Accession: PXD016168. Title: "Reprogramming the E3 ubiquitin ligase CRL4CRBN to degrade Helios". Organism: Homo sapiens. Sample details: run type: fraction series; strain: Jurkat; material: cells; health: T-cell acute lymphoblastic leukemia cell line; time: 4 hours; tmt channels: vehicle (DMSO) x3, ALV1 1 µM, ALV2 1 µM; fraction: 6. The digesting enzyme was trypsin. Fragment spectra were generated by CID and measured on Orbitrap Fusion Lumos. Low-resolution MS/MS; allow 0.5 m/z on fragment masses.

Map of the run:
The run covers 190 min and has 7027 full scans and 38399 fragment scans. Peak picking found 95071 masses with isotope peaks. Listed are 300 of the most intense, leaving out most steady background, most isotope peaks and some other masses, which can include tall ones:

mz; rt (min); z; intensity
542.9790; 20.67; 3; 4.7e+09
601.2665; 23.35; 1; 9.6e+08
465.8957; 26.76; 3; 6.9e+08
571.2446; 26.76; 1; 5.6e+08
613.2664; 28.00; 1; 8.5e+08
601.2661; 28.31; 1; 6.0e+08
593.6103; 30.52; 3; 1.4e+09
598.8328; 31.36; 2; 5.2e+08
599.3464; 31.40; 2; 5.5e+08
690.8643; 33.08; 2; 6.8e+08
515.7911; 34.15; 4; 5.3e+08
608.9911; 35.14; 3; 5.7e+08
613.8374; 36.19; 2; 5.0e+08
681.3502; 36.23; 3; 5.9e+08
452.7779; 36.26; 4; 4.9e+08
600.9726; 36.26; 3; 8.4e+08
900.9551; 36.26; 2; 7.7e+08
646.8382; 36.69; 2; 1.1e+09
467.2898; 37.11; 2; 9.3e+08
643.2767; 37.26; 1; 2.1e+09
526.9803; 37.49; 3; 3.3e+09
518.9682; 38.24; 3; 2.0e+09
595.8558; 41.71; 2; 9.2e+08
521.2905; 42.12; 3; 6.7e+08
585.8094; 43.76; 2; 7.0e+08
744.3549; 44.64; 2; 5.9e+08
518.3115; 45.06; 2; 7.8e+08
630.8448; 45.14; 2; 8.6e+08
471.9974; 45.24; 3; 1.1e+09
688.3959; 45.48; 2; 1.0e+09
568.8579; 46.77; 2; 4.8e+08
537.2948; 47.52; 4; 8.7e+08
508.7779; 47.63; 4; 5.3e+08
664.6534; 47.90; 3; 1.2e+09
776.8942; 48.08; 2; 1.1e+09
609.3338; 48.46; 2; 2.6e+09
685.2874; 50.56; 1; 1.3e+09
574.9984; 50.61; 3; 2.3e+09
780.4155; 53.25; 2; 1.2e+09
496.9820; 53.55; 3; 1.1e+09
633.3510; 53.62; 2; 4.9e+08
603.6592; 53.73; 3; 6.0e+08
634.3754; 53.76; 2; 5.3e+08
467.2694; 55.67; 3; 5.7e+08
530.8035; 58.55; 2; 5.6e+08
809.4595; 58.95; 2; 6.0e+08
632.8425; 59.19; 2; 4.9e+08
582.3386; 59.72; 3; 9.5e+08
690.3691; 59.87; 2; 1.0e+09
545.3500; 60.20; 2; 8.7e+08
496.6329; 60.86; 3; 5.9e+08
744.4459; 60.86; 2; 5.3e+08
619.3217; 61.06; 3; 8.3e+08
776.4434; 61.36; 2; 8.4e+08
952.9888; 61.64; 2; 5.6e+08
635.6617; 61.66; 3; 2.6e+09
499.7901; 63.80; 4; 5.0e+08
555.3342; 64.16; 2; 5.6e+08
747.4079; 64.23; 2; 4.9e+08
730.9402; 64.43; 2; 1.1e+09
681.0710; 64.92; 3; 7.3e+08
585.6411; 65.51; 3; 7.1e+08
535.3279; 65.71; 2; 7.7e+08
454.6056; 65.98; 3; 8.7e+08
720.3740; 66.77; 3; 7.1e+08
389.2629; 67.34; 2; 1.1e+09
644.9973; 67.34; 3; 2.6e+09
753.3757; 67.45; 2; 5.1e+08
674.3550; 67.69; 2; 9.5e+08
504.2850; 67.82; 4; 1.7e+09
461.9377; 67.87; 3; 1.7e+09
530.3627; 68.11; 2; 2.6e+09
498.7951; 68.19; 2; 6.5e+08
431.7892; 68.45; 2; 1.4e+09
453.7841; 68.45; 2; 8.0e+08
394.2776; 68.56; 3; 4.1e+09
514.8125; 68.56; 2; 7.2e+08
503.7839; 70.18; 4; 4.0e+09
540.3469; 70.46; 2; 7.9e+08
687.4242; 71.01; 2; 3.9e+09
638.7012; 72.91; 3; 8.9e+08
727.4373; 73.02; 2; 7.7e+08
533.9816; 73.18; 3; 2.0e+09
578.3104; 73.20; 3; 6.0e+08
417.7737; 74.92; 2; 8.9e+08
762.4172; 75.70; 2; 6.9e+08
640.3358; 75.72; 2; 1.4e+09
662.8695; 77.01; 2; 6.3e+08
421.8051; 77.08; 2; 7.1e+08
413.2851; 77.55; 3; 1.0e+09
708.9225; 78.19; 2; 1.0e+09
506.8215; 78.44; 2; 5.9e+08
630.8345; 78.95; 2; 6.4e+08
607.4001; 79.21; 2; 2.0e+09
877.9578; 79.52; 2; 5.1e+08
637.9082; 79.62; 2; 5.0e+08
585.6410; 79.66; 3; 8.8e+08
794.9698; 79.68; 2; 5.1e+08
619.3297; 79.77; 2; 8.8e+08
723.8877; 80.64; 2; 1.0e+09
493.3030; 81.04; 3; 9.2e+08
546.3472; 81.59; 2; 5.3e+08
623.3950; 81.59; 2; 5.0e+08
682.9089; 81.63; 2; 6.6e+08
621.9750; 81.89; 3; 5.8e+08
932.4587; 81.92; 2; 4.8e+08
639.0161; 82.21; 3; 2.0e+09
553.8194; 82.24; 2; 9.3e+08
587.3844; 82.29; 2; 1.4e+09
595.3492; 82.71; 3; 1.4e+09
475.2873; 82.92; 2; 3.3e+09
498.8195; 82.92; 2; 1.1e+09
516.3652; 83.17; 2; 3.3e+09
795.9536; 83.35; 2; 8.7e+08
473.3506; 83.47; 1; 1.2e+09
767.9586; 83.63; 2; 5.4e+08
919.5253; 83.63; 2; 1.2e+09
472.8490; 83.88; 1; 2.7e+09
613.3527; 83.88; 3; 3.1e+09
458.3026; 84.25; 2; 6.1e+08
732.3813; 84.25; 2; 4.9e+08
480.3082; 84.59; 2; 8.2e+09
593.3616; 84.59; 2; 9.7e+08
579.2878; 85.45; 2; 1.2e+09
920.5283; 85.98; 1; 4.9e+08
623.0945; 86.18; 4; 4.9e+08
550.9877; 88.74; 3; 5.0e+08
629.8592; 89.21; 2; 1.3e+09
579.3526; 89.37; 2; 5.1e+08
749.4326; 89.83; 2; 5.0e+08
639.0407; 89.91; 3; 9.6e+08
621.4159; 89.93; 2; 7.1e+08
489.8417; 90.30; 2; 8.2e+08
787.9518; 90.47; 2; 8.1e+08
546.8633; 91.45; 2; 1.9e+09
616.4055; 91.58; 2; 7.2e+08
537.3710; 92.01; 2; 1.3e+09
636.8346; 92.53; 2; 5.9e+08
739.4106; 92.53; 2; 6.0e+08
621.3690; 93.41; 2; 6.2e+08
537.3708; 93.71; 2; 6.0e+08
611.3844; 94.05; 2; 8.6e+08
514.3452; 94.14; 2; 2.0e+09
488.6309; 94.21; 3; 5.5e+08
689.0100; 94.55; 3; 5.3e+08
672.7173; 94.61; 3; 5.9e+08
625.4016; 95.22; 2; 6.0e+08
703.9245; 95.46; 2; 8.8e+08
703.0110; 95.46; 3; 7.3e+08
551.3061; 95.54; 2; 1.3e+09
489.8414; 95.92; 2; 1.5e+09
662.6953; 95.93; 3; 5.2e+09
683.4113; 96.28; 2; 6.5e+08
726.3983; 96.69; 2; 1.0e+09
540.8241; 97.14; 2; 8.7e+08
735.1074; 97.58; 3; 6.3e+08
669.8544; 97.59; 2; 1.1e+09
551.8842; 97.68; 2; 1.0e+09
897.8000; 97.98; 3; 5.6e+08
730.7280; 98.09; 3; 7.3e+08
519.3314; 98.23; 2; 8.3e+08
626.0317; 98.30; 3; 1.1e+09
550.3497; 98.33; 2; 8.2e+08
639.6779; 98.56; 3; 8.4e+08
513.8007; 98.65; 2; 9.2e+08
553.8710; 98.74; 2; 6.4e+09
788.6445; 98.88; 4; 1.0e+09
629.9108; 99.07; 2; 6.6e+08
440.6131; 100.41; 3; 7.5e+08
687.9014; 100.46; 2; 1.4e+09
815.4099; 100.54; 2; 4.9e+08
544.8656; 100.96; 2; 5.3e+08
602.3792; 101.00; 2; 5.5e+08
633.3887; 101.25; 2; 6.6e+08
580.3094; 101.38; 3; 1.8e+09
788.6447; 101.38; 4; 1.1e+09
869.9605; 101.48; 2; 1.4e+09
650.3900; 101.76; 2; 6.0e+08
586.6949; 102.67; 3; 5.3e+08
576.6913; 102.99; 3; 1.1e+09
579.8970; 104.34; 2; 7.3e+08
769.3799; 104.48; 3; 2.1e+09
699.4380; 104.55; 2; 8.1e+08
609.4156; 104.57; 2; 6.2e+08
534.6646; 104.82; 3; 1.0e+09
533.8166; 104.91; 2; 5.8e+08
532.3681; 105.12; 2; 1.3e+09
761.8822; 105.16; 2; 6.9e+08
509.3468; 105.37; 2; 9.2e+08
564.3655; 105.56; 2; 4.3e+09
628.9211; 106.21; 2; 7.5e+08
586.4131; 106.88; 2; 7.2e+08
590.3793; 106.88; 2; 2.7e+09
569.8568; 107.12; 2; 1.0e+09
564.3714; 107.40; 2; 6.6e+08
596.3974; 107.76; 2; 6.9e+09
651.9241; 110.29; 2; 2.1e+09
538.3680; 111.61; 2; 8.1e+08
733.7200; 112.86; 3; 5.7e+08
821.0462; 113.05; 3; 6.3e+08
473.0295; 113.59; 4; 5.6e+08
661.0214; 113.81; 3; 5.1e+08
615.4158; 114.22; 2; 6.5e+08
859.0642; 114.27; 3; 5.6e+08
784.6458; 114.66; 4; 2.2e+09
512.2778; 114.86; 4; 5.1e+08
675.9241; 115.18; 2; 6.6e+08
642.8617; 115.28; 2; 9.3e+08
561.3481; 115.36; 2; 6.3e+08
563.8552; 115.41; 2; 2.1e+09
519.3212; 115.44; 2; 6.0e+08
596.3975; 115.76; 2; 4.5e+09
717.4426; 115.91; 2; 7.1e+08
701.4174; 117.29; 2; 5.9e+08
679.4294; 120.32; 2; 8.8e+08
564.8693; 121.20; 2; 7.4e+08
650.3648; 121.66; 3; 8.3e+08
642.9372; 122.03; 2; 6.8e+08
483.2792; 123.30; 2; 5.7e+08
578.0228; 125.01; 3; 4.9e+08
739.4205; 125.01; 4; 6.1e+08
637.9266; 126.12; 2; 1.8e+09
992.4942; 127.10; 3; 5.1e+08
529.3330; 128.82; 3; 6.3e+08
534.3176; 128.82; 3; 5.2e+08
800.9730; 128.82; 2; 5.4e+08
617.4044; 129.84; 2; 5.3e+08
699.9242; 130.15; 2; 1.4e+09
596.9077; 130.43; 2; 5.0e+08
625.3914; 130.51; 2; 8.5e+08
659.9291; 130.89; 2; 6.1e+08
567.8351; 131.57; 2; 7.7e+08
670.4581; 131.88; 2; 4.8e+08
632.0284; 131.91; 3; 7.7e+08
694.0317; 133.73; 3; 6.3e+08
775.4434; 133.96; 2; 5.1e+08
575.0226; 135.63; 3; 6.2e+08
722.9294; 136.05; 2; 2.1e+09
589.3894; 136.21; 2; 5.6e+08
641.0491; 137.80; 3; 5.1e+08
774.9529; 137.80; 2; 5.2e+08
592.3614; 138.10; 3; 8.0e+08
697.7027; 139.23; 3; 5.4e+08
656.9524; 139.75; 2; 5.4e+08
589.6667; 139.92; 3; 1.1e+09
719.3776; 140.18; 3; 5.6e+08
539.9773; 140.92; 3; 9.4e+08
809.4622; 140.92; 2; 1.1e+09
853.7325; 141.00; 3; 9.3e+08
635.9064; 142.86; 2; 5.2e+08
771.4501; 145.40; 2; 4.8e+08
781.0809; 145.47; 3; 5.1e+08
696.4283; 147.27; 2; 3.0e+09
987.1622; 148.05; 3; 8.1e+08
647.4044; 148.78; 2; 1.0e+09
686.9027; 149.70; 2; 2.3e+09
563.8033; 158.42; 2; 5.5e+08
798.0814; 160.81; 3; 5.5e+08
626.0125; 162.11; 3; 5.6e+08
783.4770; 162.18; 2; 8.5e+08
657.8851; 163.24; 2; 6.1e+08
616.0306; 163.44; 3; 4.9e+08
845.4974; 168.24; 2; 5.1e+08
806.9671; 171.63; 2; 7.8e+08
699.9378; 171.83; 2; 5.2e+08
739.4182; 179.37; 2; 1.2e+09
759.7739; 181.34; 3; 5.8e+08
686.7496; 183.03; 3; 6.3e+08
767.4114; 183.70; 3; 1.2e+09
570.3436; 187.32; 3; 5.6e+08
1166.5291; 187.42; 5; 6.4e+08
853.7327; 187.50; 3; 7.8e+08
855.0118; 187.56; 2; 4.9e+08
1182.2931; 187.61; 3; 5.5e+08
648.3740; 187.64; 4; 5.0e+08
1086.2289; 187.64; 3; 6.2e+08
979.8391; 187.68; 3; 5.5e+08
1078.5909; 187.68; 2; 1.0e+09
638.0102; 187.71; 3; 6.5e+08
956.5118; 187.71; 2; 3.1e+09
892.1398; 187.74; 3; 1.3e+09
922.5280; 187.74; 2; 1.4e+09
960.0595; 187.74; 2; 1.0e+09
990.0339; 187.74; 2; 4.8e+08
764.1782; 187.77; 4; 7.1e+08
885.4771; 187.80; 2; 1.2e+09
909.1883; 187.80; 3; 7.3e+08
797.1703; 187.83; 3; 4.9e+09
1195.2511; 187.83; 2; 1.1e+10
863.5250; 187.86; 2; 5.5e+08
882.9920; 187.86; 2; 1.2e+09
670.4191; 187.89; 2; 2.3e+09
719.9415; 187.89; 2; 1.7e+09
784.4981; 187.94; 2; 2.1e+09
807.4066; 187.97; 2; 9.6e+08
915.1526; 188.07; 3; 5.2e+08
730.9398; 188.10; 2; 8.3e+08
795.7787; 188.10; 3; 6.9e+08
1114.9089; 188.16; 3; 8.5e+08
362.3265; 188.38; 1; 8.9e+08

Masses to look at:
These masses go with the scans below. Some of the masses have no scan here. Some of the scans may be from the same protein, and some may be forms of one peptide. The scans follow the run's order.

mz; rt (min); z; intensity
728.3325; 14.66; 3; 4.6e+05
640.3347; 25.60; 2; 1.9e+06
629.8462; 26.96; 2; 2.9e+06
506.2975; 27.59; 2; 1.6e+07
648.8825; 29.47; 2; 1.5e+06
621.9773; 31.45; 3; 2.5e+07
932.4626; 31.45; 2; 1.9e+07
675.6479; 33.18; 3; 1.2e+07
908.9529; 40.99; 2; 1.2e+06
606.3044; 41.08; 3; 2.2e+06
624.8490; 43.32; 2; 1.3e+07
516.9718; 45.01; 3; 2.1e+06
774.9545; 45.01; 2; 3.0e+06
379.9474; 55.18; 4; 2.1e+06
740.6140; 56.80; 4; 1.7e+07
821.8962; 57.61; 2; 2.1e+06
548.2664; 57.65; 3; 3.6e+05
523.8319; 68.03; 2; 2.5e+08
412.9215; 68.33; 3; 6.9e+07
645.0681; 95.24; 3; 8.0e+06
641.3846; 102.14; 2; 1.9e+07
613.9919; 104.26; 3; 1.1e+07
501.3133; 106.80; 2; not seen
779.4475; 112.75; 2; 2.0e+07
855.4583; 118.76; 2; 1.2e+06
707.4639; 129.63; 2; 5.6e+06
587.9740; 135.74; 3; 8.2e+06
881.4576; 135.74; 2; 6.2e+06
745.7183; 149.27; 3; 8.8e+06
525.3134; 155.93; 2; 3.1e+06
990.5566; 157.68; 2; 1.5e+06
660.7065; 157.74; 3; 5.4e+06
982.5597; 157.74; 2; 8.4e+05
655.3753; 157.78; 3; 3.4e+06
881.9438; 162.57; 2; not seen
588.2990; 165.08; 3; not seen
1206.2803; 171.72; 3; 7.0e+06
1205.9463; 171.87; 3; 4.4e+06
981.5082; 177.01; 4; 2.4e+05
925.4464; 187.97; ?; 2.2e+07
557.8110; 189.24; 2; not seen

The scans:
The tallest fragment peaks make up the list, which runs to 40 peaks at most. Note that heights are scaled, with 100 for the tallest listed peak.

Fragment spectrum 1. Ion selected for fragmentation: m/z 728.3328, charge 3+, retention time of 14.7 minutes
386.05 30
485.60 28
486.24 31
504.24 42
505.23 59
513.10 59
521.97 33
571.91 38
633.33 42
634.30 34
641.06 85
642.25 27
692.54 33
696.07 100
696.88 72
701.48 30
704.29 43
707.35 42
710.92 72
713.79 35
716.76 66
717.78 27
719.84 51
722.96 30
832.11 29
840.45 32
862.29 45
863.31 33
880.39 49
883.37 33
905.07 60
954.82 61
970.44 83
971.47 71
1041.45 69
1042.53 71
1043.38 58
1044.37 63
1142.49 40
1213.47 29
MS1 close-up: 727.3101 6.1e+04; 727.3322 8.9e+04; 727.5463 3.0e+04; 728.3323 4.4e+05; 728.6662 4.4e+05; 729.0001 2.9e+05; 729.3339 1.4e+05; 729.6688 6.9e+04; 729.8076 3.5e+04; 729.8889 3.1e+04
Possible peptides: {"[TMT6plex]-C[Carbamidomethyl]DQC[Carbamidomethyl]SYVASNQHEVTR": 0.99}
Source protein: RE1-silencing transcription factor (REST, Q13127)
Identified fragments:
y8^2: 485.60
y4: 504.24
b2: 505.23
b3: 633.33
y12^2: 696.07
b12-NH3^2: 832.11
b5-H2O: 862.29
b5: 880.39
y7: 883.37
b13^2: 905.07
b14^2: 954.82
y8: 970.44
y9: 1041.45
b7: 1142.49
b8: 1213.47

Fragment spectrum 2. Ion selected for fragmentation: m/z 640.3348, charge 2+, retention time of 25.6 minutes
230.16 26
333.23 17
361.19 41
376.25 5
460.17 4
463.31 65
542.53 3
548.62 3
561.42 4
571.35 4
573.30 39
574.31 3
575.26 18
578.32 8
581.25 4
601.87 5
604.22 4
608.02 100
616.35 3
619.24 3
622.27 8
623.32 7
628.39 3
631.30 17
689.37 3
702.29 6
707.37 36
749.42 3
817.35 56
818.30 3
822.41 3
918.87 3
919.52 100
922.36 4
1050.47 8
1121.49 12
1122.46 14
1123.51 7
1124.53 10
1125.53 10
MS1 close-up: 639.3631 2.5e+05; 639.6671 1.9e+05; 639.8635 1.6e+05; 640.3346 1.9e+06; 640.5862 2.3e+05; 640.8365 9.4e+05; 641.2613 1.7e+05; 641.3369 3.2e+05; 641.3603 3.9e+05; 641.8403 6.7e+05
Possible peptides: {"[TMT6plex]-MPDEDSK[TMT6plex]": 0.99}
Source protein: Fibronectin type III and SPRY domain-containing protein 1 (FSD1, Q9BTV5)
Identified fragments:
a1: 333.23
b1: 361.19
y1: 376.25
y6^2: 460.17
y2: 463.31
y3-NH3: 561.42
b3: 573.30
b3 M+1: 574.31
y3: 578.32
precursor-H2O^2: 631.30
y4-H2O: 689.37
b4: 702.29
y4: 707.37
b5: 817.35
b5 M+1: 818.30
y5: 822.41
y6: 919.52

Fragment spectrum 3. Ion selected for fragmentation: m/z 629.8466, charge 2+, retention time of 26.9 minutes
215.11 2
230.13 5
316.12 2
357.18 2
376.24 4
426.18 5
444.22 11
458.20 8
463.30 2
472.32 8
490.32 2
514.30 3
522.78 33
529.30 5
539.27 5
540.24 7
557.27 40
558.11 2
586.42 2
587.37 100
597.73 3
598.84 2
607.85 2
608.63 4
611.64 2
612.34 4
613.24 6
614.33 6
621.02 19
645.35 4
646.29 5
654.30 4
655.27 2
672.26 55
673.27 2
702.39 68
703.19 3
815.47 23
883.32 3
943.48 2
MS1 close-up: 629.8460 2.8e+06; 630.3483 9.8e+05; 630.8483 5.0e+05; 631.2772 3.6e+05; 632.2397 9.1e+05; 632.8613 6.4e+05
Possible peptides: {"DVTQLDPNK[TMT6plex]": 0.99}
Source protein: FAS-associated factor 1 (FAF1, Q9UNN5)
Identified fragments:
b2: 215.11
b3: 316.12
y1: 376.24
b4-H2O: 426.18
b4: 444.22
y2: 490.32
y7^2: 522.78
a5: 529.30
b5-H2O: 539.27
b5-NH3: 540.24
b5: 557.27
b5 M+1: 558.11
y3: 587.37
precursor-H2O^2: 621.02
b6-H2O: 654.30
b6: 672.26
b6 M+1: 673.27
y4: 702.39
y5: 815.47
b8: 883.32
y6: 943.48

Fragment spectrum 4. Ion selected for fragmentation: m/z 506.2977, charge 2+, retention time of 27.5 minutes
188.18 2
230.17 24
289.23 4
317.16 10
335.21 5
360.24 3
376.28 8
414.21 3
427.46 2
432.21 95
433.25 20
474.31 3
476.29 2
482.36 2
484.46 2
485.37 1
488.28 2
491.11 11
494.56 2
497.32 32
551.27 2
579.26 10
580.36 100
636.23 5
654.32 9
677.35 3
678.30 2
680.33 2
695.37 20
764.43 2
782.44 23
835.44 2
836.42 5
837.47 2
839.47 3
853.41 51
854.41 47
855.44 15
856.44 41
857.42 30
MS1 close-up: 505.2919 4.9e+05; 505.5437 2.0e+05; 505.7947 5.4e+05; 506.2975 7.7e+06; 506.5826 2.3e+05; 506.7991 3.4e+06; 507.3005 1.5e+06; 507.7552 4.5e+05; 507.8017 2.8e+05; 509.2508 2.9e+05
Possible peptides: no peptide assigned

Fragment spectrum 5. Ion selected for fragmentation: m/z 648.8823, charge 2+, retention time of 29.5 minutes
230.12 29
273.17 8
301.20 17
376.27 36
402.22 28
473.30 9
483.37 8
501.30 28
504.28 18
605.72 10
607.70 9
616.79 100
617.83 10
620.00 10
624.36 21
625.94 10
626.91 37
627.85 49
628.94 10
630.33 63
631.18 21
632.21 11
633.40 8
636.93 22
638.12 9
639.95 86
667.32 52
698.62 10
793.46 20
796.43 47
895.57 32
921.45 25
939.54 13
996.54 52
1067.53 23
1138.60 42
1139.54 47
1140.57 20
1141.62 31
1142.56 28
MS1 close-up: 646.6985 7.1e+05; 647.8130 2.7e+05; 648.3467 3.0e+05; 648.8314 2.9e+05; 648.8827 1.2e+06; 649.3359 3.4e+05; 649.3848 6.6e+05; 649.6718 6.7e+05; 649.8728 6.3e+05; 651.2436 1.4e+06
Possible peptides: {"[TMT6plex]-ATVEYQK[TMT6plex]": 0.99}
Source protein: Centromere-associated protein E (CENPE, Q02224)
Identified fragments:
a1: 273.17
b1: 301.20
y1: 376.27
b2: 402.22
a3: 473.30
b3-H2O: 483.37
b3: 501.30
y2: 504.28
b4: 630.33
b4 M+1: 631.18
precursor-H2O^2: 639.95
y3: 667.32
b5: 793.46
y4: 796.43
y5: 895.57
b6: 921.45
y6: 996.54

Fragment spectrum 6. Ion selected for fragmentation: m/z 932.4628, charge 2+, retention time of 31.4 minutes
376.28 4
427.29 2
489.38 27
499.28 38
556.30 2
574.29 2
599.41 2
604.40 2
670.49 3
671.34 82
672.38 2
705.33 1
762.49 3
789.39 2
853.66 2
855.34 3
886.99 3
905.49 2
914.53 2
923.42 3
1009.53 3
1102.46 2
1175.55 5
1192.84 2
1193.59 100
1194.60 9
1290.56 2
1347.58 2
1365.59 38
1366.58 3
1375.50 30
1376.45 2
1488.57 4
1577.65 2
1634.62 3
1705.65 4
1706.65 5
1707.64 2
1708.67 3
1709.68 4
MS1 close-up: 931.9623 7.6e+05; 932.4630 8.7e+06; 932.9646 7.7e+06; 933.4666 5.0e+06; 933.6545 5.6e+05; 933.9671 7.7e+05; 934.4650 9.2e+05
Possible peptides: {"[TMT6plex]-GPDGDPSSC[Carbamidomethyl]GTDLK[TMT6plex]": 0.99}
Source protein: Lysine-specific demethylase 9 (RSBN1, Q5VWQ0)
Identified fragments:
y1: 376.28
y2: 489.38
b3: 499.28
b4: 556.30
y3: 604.40
b5: 671.34
b5 M+1: 672.38
y5: 762.49
b7: 855.34
y6-NH3: 905.49
a8: 914.53
precursor-H2O^2: 923.42
y7: 1009.53
b9: 1102.46
y9-H2O: 1175.55
y9: 1193.59
y9 M+1: 1194.60
y10-H2O: 1290.56
y11: 1365.59
y11 M+1: 1366.58
b12: 1375.50
b12 M+1: 1376.45
b13: 1488.57
y13: 1577.65

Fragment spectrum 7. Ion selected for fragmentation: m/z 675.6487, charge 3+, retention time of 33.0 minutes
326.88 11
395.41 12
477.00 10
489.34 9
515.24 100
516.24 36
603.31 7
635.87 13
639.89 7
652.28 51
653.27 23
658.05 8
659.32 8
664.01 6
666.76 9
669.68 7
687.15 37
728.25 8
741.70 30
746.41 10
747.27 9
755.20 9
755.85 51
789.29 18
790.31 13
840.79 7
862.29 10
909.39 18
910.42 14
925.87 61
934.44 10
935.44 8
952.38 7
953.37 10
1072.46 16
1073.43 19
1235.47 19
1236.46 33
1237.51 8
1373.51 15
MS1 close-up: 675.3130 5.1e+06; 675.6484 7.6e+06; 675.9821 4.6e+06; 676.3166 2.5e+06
Possible peptides: {"[TMT6plex]-DWQSYYYHHPQDR with an M+1 precursor": 0.99}
Source protein: Heterogeneous nuclear ribonucleoprotein U-like protein 2 (HNRNPUL2, Q1KMD3)
Identified fragments:
y5^2: 326.88
y6^2: 395.41
y7^2: 477.00
y4: 515.24
y4 M+1: 516.24
y9^2: 639.89
y5: 652.28
y5 M+1: 653.27
b3: 659.32
b8^2: 687.15
b4-H2O: 728.25
b4 or b9-H2O^2: 746.41
b9^2: 755.20
y6: 789.29
y12^2: 840.79
b5: 909.39
b12^2: 925.87
y7-H2O: 934.44
y7: 952.38
b6: 1072.46
b7: 1235.47

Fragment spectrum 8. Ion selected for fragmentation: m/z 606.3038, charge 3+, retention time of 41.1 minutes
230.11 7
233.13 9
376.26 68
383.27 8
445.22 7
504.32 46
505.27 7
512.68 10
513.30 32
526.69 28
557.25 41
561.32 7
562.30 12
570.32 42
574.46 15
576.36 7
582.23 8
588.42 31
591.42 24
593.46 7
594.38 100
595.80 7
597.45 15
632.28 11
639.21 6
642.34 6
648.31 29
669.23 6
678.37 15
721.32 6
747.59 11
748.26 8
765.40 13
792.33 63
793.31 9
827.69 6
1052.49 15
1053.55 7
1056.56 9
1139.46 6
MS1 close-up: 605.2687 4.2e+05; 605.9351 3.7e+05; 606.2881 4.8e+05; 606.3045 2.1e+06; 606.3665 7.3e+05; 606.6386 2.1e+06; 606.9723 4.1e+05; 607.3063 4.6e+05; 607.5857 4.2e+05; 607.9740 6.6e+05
Possible peptides: {"[TMT6plex]-C[Carbamidomethyl]ELC[Carbamidomethyl]PYSSSQK[TMT6plex]": 0.99}
Source protein: RE1-silencing transcription factor (REST, Q13127)
Identified fragments:
y1: 376.26
y5^2: 383.27
b5^2: 445.22
y2: 504.32
y2 M+1: 505.27
y7^2: 513.30
b6^2: 526.69
b7-H2O^2: 561.32
b7^2: 570.32
y3: 591.42
y8^2: 593.46
b3: 632.28
b9-H2O^2: 648.31
y4: 678.37
b10^2: 721.32
y5: 765.40
b4: 792.33
b4 M+1: 793.31
b6: 1052.49
b6 M+1: 1053.55
b7: 1139.46

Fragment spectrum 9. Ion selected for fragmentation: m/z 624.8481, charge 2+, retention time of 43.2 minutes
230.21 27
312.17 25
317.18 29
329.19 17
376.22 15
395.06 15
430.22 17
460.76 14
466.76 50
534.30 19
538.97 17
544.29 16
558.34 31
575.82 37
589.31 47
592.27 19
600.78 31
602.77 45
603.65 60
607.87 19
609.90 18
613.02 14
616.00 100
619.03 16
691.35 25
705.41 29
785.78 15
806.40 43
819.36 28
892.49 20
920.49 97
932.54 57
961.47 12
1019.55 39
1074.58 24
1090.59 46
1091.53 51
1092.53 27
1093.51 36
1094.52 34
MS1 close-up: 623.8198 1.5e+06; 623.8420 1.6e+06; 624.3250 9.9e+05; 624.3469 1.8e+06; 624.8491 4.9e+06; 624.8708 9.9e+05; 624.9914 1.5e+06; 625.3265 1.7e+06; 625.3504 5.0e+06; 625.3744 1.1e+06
Possible peptides: {"[TMT6plex]-SLQFTNPGR": 0.99}
Source protein: ARL14 effector protein (ARL14EP, Q8N8R7)
Identified fragments:
y3-NH3: 312.17
b1: 317.18
y3: 329.19
b2: 430.22
y8^2: 466.76
y5: 544.29
b3: 558.34
precursor-H2O^2: 616.00
y6: 691.35
b4: 705.41
b5: 806.40
y7: 819.36
a6: 892.49
b6: 920.49
y8: 932.54
b8: 1074.58

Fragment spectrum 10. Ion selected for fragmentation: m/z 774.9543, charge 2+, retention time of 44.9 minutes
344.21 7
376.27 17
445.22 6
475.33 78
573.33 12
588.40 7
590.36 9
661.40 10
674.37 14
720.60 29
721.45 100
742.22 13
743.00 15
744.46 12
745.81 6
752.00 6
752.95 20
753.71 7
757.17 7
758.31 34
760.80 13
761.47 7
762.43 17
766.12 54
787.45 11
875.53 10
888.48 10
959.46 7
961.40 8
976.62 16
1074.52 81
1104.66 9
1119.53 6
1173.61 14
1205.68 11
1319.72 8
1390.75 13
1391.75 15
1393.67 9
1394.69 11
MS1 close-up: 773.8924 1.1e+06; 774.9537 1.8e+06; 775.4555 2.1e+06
Possible peptides: {"[TMT6plex]-NTQTLTADVK[TMT6plex]": 0.99}
Source protein: Centromere-associated protein E (CENPE, Q02224)
Identified fragments:
b1: 344.21
y1: 376.27
b2: 445.22
y2: 475.33
b3: 573.33
y3: 590.36
y4: 661.40
b4: 674.37
y5-H2O: 744.46
y5: 762.43
precursor-H2O^2: 766.12
b5: 787.45
y6: 875.53
b6: 888.48
y7: 976.62
b8: 1074.52
y8: 1104.66
b9: 1173.61
y9: 1205.68

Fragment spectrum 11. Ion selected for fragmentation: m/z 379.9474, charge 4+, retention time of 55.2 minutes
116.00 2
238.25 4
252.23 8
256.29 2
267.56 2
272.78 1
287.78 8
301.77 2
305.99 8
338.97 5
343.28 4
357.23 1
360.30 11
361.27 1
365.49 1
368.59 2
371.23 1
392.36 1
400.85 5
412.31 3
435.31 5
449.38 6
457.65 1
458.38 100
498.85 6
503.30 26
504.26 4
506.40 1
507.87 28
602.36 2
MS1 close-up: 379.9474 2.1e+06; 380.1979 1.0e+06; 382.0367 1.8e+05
Possible peptides: {"[TMT6plex]-LC[Carbamidomethyl]VN[Deamidated]GHFFHR": 0.40, "anything else": 0.60}
Source protein: [F-actin]-monooxygenase MICAL1 (MICAL1, Q8TDZ2), if the peptide is right
Identified fragments:
b2^2: 252.23
y7^3: 305.99
y8^3: 338.97
b1: 343.28
y6^2: 400.85
y7^2: 458.38
b2: 503.30
b2 M+1: 504.26
y8^2: 507.87
b3: 602.36

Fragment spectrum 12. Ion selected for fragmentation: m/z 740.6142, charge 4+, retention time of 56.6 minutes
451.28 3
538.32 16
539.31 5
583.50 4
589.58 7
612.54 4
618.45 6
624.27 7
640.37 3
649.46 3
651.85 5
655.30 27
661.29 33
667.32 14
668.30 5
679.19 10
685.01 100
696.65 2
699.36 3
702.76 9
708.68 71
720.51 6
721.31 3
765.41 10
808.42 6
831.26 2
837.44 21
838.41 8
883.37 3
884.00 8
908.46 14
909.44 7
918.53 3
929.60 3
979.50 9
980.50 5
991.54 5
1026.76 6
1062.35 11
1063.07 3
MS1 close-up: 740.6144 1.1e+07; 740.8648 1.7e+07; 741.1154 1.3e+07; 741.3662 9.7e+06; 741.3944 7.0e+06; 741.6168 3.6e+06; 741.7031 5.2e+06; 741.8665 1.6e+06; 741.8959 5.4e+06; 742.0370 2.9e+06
Possible peptides: {"[TMT6plex]-TVHQNSVFHC[Carbamidomethyl]PTQSQAAVAESFER": 0.99}
Source protein: Kynurenine--oxoglutarate transaminase 1 (KYAT1, Q16773)
Identified fragments:
y3: 451.28
y4: 538.32
b9^2: 640.37
y5: 667.32
y5 M+1: 668.30
b16^3: 685.01
b17^3: 708.68
b19^3: 765.41
y7: 837.44
y7 M+1: 838.41
b13^2: 883.37
y8: 908.46
y9: 979.50
y9 M+1: 980.50
b16^2: 1026.76
b17^2: 1062.35

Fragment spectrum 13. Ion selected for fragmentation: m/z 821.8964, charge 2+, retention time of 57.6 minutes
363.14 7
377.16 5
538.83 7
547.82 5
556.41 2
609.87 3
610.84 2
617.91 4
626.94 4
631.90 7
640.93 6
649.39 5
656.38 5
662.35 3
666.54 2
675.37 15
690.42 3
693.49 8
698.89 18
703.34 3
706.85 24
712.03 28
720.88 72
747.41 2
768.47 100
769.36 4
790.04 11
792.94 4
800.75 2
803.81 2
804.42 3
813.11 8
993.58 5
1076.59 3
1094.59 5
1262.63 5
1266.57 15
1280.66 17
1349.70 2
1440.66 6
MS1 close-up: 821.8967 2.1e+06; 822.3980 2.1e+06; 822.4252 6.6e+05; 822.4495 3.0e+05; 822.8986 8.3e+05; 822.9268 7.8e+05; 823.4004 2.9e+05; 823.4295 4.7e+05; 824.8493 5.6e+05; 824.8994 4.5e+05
Possible peptides: {"[TMT6plex]-VNLHEGNTWC[Carbamidomethyl]PS": 0.99}
Source protein: HEAT repeat-containing protein 6 (HEATR6, Q6AI08)
Identified fragments:
y3: 363.14
b8^2: 547.82
b3: 556.41
b9^2: 640.93
b4-H2O: 675.37
b4: 693.49
b10-H2O^2: 712.03
b10^2: 720.88
y6-NH3: 747.41
b5-H2O: 804.42
precursor-H2O^2: 813.11
b7: 993.58
b8-H2O: 1076.59
b8: 1094.59
b9-H2O: 1262.63
b9: 1280.66
b10: 1440.66

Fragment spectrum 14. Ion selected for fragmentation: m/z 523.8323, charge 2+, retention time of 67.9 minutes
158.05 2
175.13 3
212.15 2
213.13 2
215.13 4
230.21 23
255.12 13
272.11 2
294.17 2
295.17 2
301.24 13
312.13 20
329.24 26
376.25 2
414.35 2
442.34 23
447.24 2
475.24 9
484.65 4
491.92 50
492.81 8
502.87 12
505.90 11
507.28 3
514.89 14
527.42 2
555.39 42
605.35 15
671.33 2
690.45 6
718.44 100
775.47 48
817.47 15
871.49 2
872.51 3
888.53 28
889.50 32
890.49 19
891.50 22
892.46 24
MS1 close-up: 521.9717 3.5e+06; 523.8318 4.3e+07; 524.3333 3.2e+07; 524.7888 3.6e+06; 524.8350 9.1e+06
Possible peptides: {"[TMT6plex]-VYLLPGR": 0.90}
Source protein: Protein piccolo (PCLO, Q9Y6V0) (or a close relative)
Identified fragments:
y1-NH3: 158.05
y1: 175.13
y2-NH3: 215.13
a1: 301.24
y3-NH3: 312.13
y3 or b1: 329.24
y4: 442.34
b2-NH3: 475.24
precursor-H2O^2: 514.89
y5: 555.39
b3: 605.35
a4: 690.45
y6: 718.44
b6: 872.51

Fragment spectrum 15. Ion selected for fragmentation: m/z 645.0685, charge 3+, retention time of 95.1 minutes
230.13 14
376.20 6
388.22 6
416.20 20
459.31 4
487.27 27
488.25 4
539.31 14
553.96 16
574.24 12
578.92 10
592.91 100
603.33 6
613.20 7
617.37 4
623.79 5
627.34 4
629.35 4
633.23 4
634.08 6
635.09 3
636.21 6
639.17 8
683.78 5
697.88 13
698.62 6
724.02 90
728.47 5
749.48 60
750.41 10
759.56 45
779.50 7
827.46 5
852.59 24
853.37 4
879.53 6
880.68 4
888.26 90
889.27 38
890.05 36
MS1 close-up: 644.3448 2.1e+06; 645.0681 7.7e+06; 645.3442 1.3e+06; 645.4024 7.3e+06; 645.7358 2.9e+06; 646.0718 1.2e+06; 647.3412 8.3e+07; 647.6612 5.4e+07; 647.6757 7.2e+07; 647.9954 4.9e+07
Possible peptides: {"[TMT6plex]-WAPGSVK[TMT6plex]PIYK[TMT6plex]": 0.99}
Source protein: Large ribosomal subunit protein mL66 (MRPS18A, Q9NVS2)
Identified fragments:
y1: 376.20
a1: 388.22
b1: 416.20
a2: 459.31
b2: 487.27
b2 M+1: 488.25
y2: 539.31
y5^2: 553.96
b7^2: 592.91
y6^2: 603.33
precursor-H2O^3: 639.17
b9^2: 697.88
y9^2: 724.02
b5: 728.47
y4: 749.48
y4 M+1: 750.41
y10^2: 759.56
b10^2: 779.50
b6: 827.46

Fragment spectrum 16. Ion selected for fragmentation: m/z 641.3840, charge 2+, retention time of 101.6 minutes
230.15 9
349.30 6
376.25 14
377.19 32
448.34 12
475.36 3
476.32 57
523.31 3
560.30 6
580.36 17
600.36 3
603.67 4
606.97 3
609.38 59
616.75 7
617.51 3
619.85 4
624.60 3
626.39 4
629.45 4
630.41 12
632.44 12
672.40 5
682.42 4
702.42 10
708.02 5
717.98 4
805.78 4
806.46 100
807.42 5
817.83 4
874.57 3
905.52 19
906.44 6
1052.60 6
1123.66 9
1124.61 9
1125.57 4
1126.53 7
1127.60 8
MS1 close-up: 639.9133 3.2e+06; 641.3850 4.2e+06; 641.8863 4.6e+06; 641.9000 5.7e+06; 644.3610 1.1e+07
Possible peptides: {"[TMT6plex]-FVPEGFK[TMT6plex]": 0.99}
Source protein: [F-actin]-monooxygenase MICAL1 (MICAL1, Q8TDZ2)
Identified fragments:
a1: 349.30
y1: 376.25
b1: 377.19
a2: 448.34
b2: 476.32
y2: 523.31
y3: 580.36
precursor-H2O^2: 632.44
b4: 702.42
y5: 806.46
y5 M+1: 807.42
y6: 905.52
b6: 906.44

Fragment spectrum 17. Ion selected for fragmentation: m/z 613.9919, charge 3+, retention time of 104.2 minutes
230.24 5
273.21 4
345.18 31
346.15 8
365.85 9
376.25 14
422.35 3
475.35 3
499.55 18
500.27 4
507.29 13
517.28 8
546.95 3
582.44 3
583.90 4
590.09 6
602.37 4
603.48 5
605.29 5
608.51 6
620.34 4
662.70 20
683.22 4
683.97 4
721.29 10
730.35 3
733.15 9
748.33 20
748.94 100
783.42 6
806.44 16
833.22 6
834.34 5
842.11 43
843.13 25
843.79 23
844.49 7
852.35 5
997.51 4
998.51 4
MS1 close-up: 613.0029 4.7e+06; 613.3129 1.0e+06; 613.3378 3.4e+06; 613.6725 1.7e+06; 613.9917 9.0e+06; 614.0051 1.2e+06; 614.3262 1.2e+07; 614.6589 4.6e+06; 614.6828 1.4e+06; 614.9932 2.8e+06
Possible peptides: unidentified

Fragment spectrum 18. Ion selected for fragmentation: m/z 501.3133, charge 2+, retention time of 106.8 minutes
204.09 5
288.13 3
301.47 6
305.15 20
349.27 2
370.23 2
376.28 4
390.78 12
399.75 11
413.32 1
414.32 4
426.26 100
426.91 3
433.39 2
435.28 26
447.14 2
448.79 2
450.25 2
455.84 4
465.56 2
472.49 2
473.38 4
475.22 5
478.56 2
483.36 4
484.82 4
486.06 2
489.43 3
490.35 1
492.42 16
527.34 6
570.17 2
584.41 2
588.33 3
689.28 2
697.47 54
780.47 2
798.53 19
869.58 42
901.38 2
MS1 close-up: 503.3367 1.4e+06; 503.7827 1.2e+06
Possible peptides: {"[TMT6plex]-LAIGITAN": 0.99}
Source protein: [F-actin]-monooxygenase MICAL1 (MICAL1, Q8TDZ2)
Identified fragments:
y2: 204.09
y3-NH3: 288.13
y3: 305.15
b2: 414.32
y5: 475.22
precursor-H2O^2: 492.42
b3: 527.34
b4: 584.41
y6: 588.33
b5: 697.47
b6-H2O: 780.47
b6: 798.53
b7: 869.58

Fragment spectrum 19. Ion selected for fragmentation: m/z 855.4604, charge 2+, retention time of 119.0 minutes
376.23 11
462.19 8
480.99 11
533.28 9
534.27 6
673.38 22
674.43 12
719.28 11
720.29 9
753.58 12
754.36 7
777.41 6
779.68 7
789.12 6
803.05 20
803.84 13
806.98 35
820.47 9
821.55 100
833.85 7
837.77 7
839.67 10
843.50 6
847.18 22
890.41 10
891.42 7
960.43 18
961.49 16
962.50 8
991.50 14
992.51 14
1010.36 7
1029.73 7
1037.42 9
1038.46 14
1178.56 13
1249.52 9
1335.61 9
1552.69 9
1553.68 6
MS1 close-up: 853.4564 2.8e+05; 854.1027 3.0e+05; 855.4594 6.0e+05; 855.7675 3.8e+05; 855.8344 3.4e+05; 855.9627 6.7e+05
Possible peptides: {"[TMT6plex]-TMAWGNFPAEK[TMT6plex]": 0.99}
Source protein: CREB-regulated transcription coactivator 2 (CRTC2, Q53ET0)
Identified fragments:
y1: 376.23
b2: 462.19
b3: 533.28
y4: 673.38
y4 M+1: 674.43
b4: 719.28
y5: 820.47
precursor-NH3^2: 847.18
b6: 890.41
b6 M+1: 891.42
y7: 991.50
b7: 1037.42

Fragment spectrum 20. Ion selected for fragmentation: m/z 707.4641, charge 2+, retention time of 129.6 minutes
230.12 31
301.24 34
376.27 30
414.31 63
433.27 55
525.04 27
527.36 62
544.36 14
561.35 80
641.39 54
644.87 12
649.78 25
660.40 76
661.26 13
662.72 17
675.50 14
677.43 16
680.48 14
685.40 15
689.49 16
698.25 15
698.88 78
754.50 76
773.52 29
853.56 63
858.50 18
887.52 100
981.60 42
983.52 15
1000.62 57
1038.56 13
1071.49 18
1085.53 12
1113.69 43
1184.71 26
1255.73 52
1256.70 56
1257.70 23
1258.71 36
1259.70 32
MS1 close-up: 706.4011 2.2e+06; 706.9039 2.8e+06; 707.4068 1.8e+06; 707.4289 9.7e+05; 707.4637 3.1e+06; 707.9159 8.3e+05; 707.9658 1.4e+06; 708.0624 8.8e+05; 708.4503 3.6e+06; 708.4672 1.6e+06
Possible peptides: {"[TMT6plex]-ALINLVQGK[TMT6plex]": 0.99}
Source protein: Fanconi anemia group B protein (FANCB, Q8NB91)
Identified fragments:
b1: 301.24
y1: 376.27
b2: 414.31
y2: 433.27
b3: 527.36
y3-NH3: 544.36
y3: 561.35
b4: 641.39
y4: 660.40
y4 M+1: 661.26
precursor-H2O^2: 698.88
b5: 754.50
y5: 773.52
b6: 853.56
y6: 887.52
b7: 981.60
y7-NH3: 983.52
y7: 1000.62
b8: 1038.56
y8: 1113.69

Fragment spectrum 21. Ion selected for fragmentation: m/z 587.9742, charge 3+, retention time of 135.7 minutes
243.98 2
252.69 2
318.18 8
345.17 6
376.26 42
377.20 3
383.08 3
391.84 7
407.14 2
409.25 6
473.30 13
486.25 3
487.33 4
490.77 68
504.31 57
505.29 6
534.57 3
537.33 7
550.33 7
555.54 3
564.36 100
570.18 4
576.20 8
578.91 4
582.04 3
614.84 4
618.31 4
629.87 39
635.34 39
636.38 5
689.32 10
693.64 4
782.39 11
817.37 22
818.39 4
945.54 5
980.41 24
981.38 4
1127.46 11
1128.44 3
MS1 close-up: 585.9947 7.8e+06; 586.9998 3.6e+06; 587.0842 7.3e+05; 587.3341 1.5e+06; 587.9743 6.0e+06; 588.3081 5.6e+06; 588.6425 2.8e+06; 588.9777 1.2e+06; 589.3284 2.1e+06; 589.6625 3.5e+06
Possible peptides: {"[TMT6plex]-DC[Carbamidomethyl]AIQYFMQK[TMT6plex]": 0.99}
Source protein: Cap-specific mRNA (nucleoside-2'-O-)-methyltransferase 2 (CMTR2, Q8IYT2)
Identified fragments:
y2^2: 252.69
y3^2: 318.18
b1: 345.17
y1: 376.26
y1 M+1: 377.20
y4^2: 391.84
b5^2: 409.25
y5^2: 473.30
y2-H2O: 486.25
b6^2: 490.77
y2: 504.31
y6^2: 537.33
b7^2: 564.36
b3: 576.20
y3-NH3: 618.31
y3: 635.34
y3 M+1: 636.38
b4: 689.32
y4: 782.39
b5: 817.37
b5 M+1: 818.39
y5: 945.54
b6: 980.41
b6 M+1: 981.38
b7: 1127.46
b7 M+1: 1128.44

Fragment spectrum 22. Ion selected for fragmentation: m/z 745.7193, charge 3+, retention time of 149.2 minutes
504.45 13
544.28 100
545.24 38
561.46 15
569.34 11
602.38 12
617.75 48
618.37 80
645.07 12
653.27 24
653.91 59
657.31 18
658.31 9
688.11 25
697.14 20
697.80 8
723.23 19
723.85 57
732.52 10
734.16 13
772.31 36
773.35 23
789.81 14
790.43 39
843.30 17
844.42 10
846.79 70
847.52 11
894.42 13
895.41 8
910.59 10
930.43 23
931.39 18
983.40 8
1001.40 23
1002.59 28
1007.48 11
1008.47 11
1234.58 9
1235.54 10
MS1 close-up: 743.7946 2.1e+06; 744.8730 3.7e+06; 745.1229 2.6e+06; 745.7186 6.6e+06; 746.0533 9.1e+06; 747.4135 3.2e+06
Possible peptides: {"[TMT6plex]-FGGC[Carbamidomethyl]GSVLNIASADLPNTGR": 0.90}
Source protein: tRNA-specific adenosine deaminase 2 (ADAT2, Q7Z6V5)
Identified fragments:
y5: 544.28
y5 M+1: 545.24
b10^2: 617.75
b11^2: 653.27
y6: 657.31
y6 M+1: 658.31
b12^2: 697.14
b13^2: 732.52
y7: 772.31
y7 M+1: 773.35
b14^2: 789.81
y8: 843.30
y8 M+1: 844.42
b15^2: 846.79
b7: 894.42
b7 M+1: 895.41
y9: 930.43
y10-H2O: 983.40
y10: 1001.40
b18^2: 1002.59
b8: 1007.48
b10: 1234.58

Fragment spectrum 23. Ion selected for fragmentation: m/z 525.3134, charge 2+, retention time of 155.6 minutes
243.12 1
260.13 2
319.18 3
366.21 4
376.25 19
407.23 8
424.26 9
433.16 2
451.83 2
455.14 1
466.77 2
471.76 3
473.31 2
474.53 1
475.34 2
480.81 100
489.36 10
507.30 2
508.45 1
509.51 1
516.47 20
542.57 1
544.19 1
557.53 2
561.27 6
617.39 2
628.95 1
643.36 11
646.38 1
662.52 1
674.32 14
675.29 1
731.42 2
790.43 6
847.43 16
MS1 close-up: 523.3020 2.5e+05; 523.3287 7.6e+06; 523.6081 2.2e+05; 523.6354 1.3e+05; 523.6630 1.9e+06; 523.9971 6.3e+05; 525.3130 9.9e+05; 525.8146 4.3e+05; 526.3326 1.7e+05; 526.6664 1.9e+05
Possible peptides: no peptide assigned

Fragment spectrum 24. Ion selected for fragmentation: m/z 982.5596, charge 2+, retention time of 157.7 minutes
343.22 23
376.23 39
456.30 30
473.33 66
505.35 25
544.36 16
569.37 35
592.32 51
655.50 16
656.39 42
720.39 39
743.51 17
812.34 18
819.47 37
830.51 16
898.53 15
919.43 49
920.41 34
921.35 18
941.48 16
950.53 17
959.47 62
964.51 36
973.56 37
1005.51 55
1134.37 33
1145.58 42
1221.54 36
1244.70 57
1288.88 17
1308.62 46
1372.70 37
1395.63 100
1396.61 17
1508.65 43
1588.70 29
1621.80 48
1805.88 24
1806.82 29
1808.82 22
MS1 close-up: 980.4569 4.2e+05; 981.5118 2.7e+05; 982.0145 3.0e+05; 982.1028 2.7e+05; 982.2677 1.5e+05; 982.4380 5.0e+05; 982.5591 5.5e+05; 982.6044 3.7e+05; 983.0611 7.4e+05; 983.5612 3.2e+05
Possible peptides: {"[TMT6plex]-LLLSSSEWVQSEK[TMT6plex]": 0.99}
Source protein: Malonyl-CoA decarboxylase, mitochondrial (MLYCD, O95822)
Identified fragments:
b1: 343.22
y1: 376.23
b2: 456.30
y2: 505.35
b3: 569.37
y3: 592.32
b4: 656.39
y4: 720.39
b5: 743.51
b6-H2O: 812.34
y5: 819.47
b6: 830.51
b7-H2O: 941.48
b7: 959.47
precursor-H2O^2: 973.56
y6: 1005.51
y7: 1134.37
b8: 1145.58
y8: 1221.54
b9: 1244.70
y9: 1308.62
b10: 1372.70
y10: 1395.63
y10 M+1: 1396.61
y11: 1508.65
b12: 1588.70
y12: 1621.80

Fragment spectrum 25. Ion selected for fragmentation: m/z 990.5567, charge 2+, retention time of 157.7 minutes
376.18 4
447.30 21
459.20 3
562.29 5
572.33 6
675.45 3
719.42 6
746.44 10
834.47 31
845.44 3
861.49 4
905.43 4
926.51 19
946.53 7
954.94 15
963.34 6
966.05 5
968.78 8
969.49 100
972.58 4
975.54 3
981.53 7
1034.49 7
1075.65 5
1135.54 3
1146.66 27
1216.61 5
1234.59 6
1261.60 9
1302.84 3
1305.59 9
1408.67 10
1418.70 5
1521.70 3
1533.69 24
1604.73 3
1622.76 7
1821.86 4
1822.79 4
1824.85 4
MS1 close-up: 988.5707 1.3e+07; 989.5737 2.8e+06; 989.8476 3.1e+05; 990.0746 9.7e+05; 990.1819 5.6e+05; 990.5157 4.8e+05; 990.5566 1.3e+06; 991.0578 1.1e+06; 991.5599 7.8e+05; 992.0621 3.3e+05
Possible peptides: {"[TMT6plex]-QTLFDAETVALDAK[TMT6plex]": 0.99}
Source protein: Centromere-associated protein E (CENPE, Q02224)
Identified fragments:
y1: 376.18
y2: 447.30
b2: 459.20
y3: 562.29
b3: 572.33
y4: 675.45
b4: 719.42
y5: 746.44
b5: 834.47
y6: 845.44
b6: 905.43
y7: 946.53
precursor-H2O^2: 981.53
b7: 1034.49
y8: 1075.65
b8: 1135.54
y9: 1146.66
b9-H2O: 1216.61
b9: 1234.59
y10: 1261.60
b10: 1305.59
y11: 1408.67
b11: 1418.70
y12: 1521.70
b12: 1533.69
b13: 1604.73
y13: 1622.76

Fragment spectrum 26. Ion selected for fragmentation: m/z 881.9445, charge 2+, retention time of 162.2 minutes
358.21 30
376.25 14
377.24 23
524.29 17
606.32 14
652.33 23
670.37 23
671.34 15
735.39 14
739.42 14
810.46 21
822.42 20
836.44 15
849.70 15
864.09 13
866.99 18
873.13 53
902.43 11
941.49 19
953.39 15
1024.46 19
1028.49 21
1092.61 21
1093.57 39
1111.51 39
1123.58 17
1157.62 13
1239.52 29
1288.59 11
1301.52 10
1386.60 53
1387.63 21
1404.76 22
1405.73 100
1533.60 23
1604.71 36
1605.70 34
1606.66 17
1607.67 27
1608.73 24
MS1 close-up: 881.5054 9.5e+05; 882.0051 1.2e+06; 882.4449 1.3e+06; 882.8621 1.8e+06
Possible peptides: {"[TMT6plex]-FFQSAMSIC[Carbamidomethyl]SSLR": 0.99}
Source protein: Small ribosomal subunit protein mS39 (PTCD3, Q96EY7)
Identified fragments:
y3-NH3: 358.21
b1: 377.24
b2: 524.29
b3: 652.33
y6: 735.39
b4: 739.42
b5: 810.46
y7: 822.42
precursor-H2O^2: 873.13
b6: 941.49
y8: 953.39
y9: 1024.46
b7: 1028.49
y10: 1111.51
b8-H2O: 1123.58
y11: 1239.52
b9: 1301.52
y12: 1386.60
y12 M+1: 1387.63

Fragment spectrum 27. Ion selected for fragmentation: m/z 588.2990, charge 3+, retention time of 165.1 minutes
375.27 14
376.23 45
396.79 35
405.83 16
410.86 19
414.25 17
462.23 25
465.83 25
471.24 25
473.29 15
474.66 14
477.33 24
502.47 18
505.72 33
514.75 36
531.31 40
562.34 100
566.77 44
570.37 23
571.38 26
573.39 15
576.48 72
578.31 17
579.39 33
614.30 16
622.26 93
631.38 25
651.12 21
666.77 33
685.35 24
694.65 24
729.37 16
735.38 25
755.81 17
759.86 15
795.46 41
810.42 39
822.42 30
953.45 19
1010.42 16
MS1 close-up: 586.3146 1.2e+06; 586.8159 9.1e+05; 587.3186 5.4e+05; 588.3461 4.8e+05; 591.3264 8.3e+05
The same neutral mass as scan 26, in a different charge state, but 3 min later. Shared peaks include that scan's b5, y6, y7 and y8.
Possible peptides: {"[TMT6plex]-FFQSAMSIC[Carbamidomethyl]SSLR": 0.99}
Source protein: Small ribosomal subunit protein mS39 (PTCD3, Q96EY7)
Identified fragments:
y3: 375.27
y4: 462.23
b6^2: 471.24
y8^2: 477.33
b7-H2O^2: 505.72
b7^2: 514.75
b8-H2O^2: 562.34
b8^2: 571.38
y5: 622.26
b11-H2O^2: 729.37
y6: 735.38
b5: 810.42
y7: 822.42
y8: 953.45

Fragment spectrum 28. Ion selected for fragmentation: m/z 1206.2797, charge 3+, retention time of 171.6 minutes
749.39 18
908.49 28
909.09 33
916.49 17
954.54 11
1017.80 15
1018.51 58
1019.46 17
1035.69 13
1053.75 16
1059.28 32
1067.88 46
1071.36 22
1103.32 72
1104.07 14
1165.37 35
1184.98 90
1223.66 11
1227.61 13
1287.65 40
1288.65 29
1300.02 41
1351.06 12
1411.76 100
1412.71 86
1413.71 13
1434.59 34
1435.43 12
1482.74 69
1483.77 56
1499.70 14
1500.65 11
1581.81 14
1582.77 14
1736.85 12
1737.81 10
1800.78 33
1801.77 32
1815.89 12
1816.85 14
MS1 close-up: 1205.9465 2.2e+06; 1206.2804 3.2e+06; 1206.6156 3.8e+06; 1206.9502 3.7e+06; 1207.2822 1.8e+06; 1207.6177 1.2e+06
Possible peptides: {"[TMT6plex]-SM[Oxidation]VWPGDGLVPDTAEPHVAPSPTLPSTEDVIR with an M+1 precursor": 0.90}
Source protein: ARF GTPase-activating protein GIT2 (GIT2, Q14161)
Identified fragments:
b4: 749.39
y17^2: 908.49
y8: 916.49
b17^2: 1017.80
b7: 1018.51
b7 M+1: 1019.46
y20^2: 1059.28
b18^2: 1067.88
b19^2: 1103.32
y22^2: 1165.37
y11: 1227.61
b10: 1287.65
b10 M+1: 1288.65
y25^2: 1300.02
b24^2: 1351.06
y13: 1411.76
y13 M+1: 1412.71
y28^2: 1434.59
y14: 1482.74
y14 M+1: 1483.77
b12: 1499.70
b12 M+1: 1500.65
y15: 1581.81
b15: 1800.78
b15 M+1: 1801.77
y17: 1815.89
y17 M+1: 1816.85

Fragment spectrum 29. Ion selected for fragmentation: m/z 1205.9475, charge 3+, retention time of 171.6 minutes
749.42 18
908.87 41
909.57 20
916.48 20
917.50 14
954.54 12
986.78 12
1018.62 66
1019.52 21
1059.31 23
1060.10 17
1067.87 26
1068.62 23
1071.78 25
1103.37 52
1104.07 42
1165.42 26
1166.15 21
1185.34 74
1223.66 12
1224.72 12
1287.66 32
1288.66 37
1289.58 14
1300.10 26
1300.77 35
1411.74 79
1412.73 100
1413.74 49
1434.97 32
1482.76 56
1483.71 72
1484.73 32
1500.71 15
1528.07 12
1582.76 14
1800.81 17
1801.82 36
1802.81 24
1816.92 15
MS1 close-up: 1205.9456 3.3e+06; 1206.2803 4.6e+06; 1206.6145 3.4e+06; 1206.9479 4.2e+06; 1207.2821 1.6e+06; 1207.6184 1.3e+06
Possible peptides: {"[TMT6plex]-SM[Oxidation]VWPGDGLVPDTAEPHVAPSPTLPSTEDVIR": 0.90}
Source protein: ARF GTPase-activating protein GIT2 (GIT2, Q14161)
Identified fragments:
b4: 749.42
y17^2: 908.87
y8: 916.48
y8 M+1: 917.50
y20^2: 1059.31
b18^2: 1067.87
b19^2: 1103.37
y22^2: 1165.42
b10: 1287.66
y25^2: 1300.10
y13: 1411.74
y14: 1482.76
b13-H2O: 1582.76
b15: 1800.81

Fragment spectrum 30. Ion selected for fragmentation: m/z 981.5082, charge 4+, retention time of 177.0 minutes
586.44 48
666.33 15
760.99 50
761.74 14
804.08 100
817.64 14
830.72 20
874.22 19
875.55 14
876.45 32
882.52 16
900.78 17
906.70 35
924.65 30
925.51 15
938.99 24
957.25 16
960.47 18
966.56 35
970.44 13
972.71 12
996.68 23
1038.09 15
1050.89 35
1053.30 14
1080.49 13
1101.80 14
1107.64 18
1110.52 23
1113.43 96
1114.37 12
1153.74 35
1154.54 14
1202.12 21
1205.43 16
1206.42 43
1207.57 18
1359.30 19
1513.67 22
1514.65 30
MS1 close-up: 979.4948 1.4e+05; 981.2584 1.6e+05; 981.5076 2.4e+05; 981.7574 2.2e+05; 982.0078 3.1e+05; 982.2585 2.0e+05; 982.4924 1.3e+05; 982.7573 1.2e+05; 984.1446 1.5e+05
Possible peptides: {"[TMT6plex]-GQYQGLSQDPNSLSNLDQDLPNN[Deamidated]MIHQVPIK[TMT6plex]": 0.40, "[TMT6plex]-GQYQGLSQDPNSLSNLDQDLPN[Deamidated]NMIHQVPIK[TMT6plex]": 0.35, "[TMT6plex]-GQYQGLSQDPNSLSNLDQDLPNNMIHQ[Deamidated]VPIK[TMT6plex]": 0.15}
The site of the modification is ambiguous.
Source protein: UDP-glucose:glycoprotein glucosyltransferase 1 (UGGT1, Q9NYU2)
Identified fragments, taking the likeliest candidate:
y3: 586.44
y11^2: 760.99
y12^2: 817.64
y21^3: 874.22
b6: 876.45
y22^3: 906.70
y14^2 or y23-H2O^3: 938.99
b16^2: 966.56
y15^2: 996.68
y16^2: 1053.30
y18^2: 1153.74
b20^2: 1202.12
b9: 1206.42
b9 M+1: 1207.57
y22^2: 1359.30

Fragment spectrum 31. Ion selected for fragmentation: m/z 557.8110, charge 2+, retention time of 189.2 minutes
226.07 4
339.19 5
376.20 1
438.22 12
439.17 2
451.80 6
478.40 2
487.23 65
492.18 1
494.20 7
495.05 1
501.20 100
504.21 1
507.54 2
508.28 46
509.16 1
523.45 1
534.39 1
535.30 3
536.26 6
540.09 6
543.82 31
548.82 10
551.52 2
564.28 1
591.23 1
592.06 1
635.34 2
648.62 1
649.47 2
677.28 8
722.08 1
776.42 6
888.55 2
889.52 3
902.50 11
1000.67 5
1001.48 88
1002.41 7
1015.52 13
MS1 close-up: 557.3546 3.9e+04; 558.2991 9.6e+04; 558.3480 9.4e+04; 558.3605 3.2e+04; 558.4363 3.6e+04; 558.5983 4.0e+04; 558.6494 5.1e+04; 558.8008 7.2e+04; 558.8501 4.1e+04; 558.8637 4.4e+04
Possible peptides: unassigned

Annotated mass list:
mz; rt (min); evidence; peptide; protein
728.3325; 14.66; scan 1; [TMT6plex]-C[Carbamidomethyl]DQC[Carbamidomethyl]SYVASNQHEVTR; REST
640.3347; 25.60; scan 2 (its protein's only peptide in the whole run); [TMT6plex]-MPDEDSK[TMT6plex]; FSD1 (rests on one peptide)
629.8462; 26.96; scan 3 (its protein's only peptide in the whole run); DVTQLDPNK[TMT6plex]; FAF1 (rests on one peptide)
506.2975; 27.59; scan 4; unassigned; -
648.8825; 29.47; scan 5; [TMT6plex]-ATVEYQK[TMT6plex]; CENPE
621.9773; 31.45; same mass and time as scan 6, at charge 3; [TMT6plex]-GPDGDPSSC[Carbamidomethyl]GTDLK[TMT6plex]; RSBN1
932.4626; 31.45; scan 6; [TMT6plex]-GPDGDPSSC[Carbamidomethyl]GTDLK[TMT6plex]; RSBN1
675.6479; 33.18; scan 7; [TMT6plex]-DWQSYYYHHPQDR with an M+1 precursor; HNRNPUL2
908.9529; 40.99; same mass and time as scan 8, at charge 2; [TMT6plex]-C[Carbamidomethyl]ELC[Carbamidomethyl]PYSSSQK[TMT6plex]; REST
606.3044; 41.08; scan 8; [TMT6plex]-C[Carbamidomethyl]ELC[Carbamidomethyl]PYSSSQK[TMT6plex]; REST
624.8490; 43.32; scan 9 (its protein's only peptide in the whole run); [TMT6plex]-SLQFTNPGR; ARL14EP (rests on one peptide)
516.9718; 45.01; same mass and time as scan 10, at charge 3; [TMT6plex]-NTQTLTADVK[TMT6plex]; CENPE
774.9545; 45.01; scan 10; [TMT6plex]-NTQTLTADVK[TMT6plex]; CENPE
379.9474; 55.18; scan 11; [TMT6plex]-LC[Carbamidomethyl]VN[Deamidated]GHFFHR (only a guess); MICAL1, if the peptide is right
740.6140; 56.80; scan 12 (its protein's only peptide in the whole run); [TMT6plex]-TVHQNSVFHC[Carbamidomethyl]PTQSQAAVAESFER; KYAT1 (rests on one peptide)
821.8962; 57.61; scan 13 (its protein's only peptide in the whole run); [TMT6plex]-VNLHEGNTWC[Carbamidomethyl]PS; HEATR6 (rests on one peptide)
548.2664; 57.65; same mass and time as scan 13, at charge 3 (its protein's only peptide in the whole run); [TMT6plex]-VNLHEGNTWC[Carbamidomethyl]PS; HEATR6 (rests on one peptide)
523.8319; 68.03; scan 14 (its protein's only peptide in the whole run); [TMT6plex]-VYLLPGR; PCLO (or a close relative) (rests on one peptide)
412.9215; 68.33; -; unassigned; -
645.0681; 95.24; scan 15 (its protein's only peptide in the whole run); [TMT6plex]-WAPGSVK[TMT6plex]PIYK[TMT6plex]; MRPS18A (rests on one peptide)
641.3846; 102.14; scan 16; [TMT6plex]-FVPEGFK[TMT6plex]; MICAL1
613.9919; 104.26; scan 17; unassigned; -
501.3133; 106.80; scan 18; [TMT6plex]-LAIGITAN; MICAL1
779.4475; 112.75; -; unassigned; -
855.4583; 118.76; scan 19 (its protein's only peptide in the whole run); [TMT6plex]-TMAWGNFPAEK[TMT6plex]; CRTC2 (rests on one peptide)
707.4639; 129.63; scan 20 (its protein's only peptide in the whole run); [TMT6plex]-ALINLVQGK[TMT6plex]; FANCB (rests on one peptide)
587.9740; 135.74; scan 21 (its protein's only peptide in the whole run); [TMT6plex]-DC[Carbamidomethyl]AIQYFMQK[TMT6plex]; CMTR2 (rests on one peptide)
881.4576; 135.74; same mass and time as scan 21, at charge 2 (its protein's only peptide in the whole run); [TMT6plex]-DC[Carbamidomethyl]AIQYFMQK[TMT6plex]; CMTR2 (rests on one peptide)
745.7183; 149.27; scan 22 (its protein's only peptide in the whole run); [TMT6plex]-FGGC[Carbamidomethyl]GSVLNIASADLPNTGR; ADAT2 (rests on one peptide)
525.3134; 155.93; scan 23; unassigned; -
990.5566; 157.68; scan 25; [TMT6plex]-QTLFDAETVALDAK[TMT6plex]; CENPE
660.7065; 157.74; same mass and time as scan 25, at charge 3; [TMT6plex]-QTLFDAETVALDAK[TMT6plex]; CENPE
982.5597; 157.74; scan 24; [TMT6plex]-LLLSSSEWVQSEK[TMT6plex]; MLYCD
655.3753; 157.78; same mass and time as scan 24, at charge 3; [TMT6plex]-LLLSSSEWVQSEK[TMT6plex]; MLYCD
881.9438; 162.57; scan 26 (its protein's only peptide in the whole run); [TMT6plex]-FFQSAMSIC[Carbamidomethyl]SSLR; PTCD3 (rests on one peptide)
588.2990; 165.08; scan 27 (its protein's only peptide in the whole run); [TMT6plex]-FFQSAMSIC[Carbamidomethyl]SSLR; PTCD3 (rests on one peptide)
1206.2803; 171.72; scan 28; [TMT6plex]-SM[Oxidation]VWPGDGLVPDTAEPHVAPSPTLPSTEDVIR with an M+1 precursor; GIT2
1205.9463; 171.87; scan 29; [TMT6plex]-SM[Oxidation]VWPGDGLVPDTAEPHVAPSPTLPSTEDVIR; GIT2
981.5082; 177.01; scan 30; [TMT6plex]-GQYQGLSQDPNSLSNLDQDLPNN[Deamidated]MIHQVPIK[TMT6plex] (site uncertain); UGGT1
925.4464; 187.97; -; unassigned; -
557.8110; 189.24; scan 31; unassigned; -

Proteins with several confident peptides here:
- Scans 1 and 8: 2 peptides of RE1-silencing transcription factor (REST, Q13127). These scans cover residues 306-316 and 334-349 of its 1097 residues.
- Scans 5, 10 and 25: 3 peptides of Centromere-associated protein E (CENPE, Q02224). These scans cover residues 625-638, 1025-1034 and 2487-2493 of its 2701 residues.
- Scans 16 and 18: 2 peptides of [F-actin]-monooxygenase MICAL1 (MICAL1, Q8TDZ2). These scans cover residues 222-228 and 236-243 of its 1067 residues. Scan 11 may belong here too.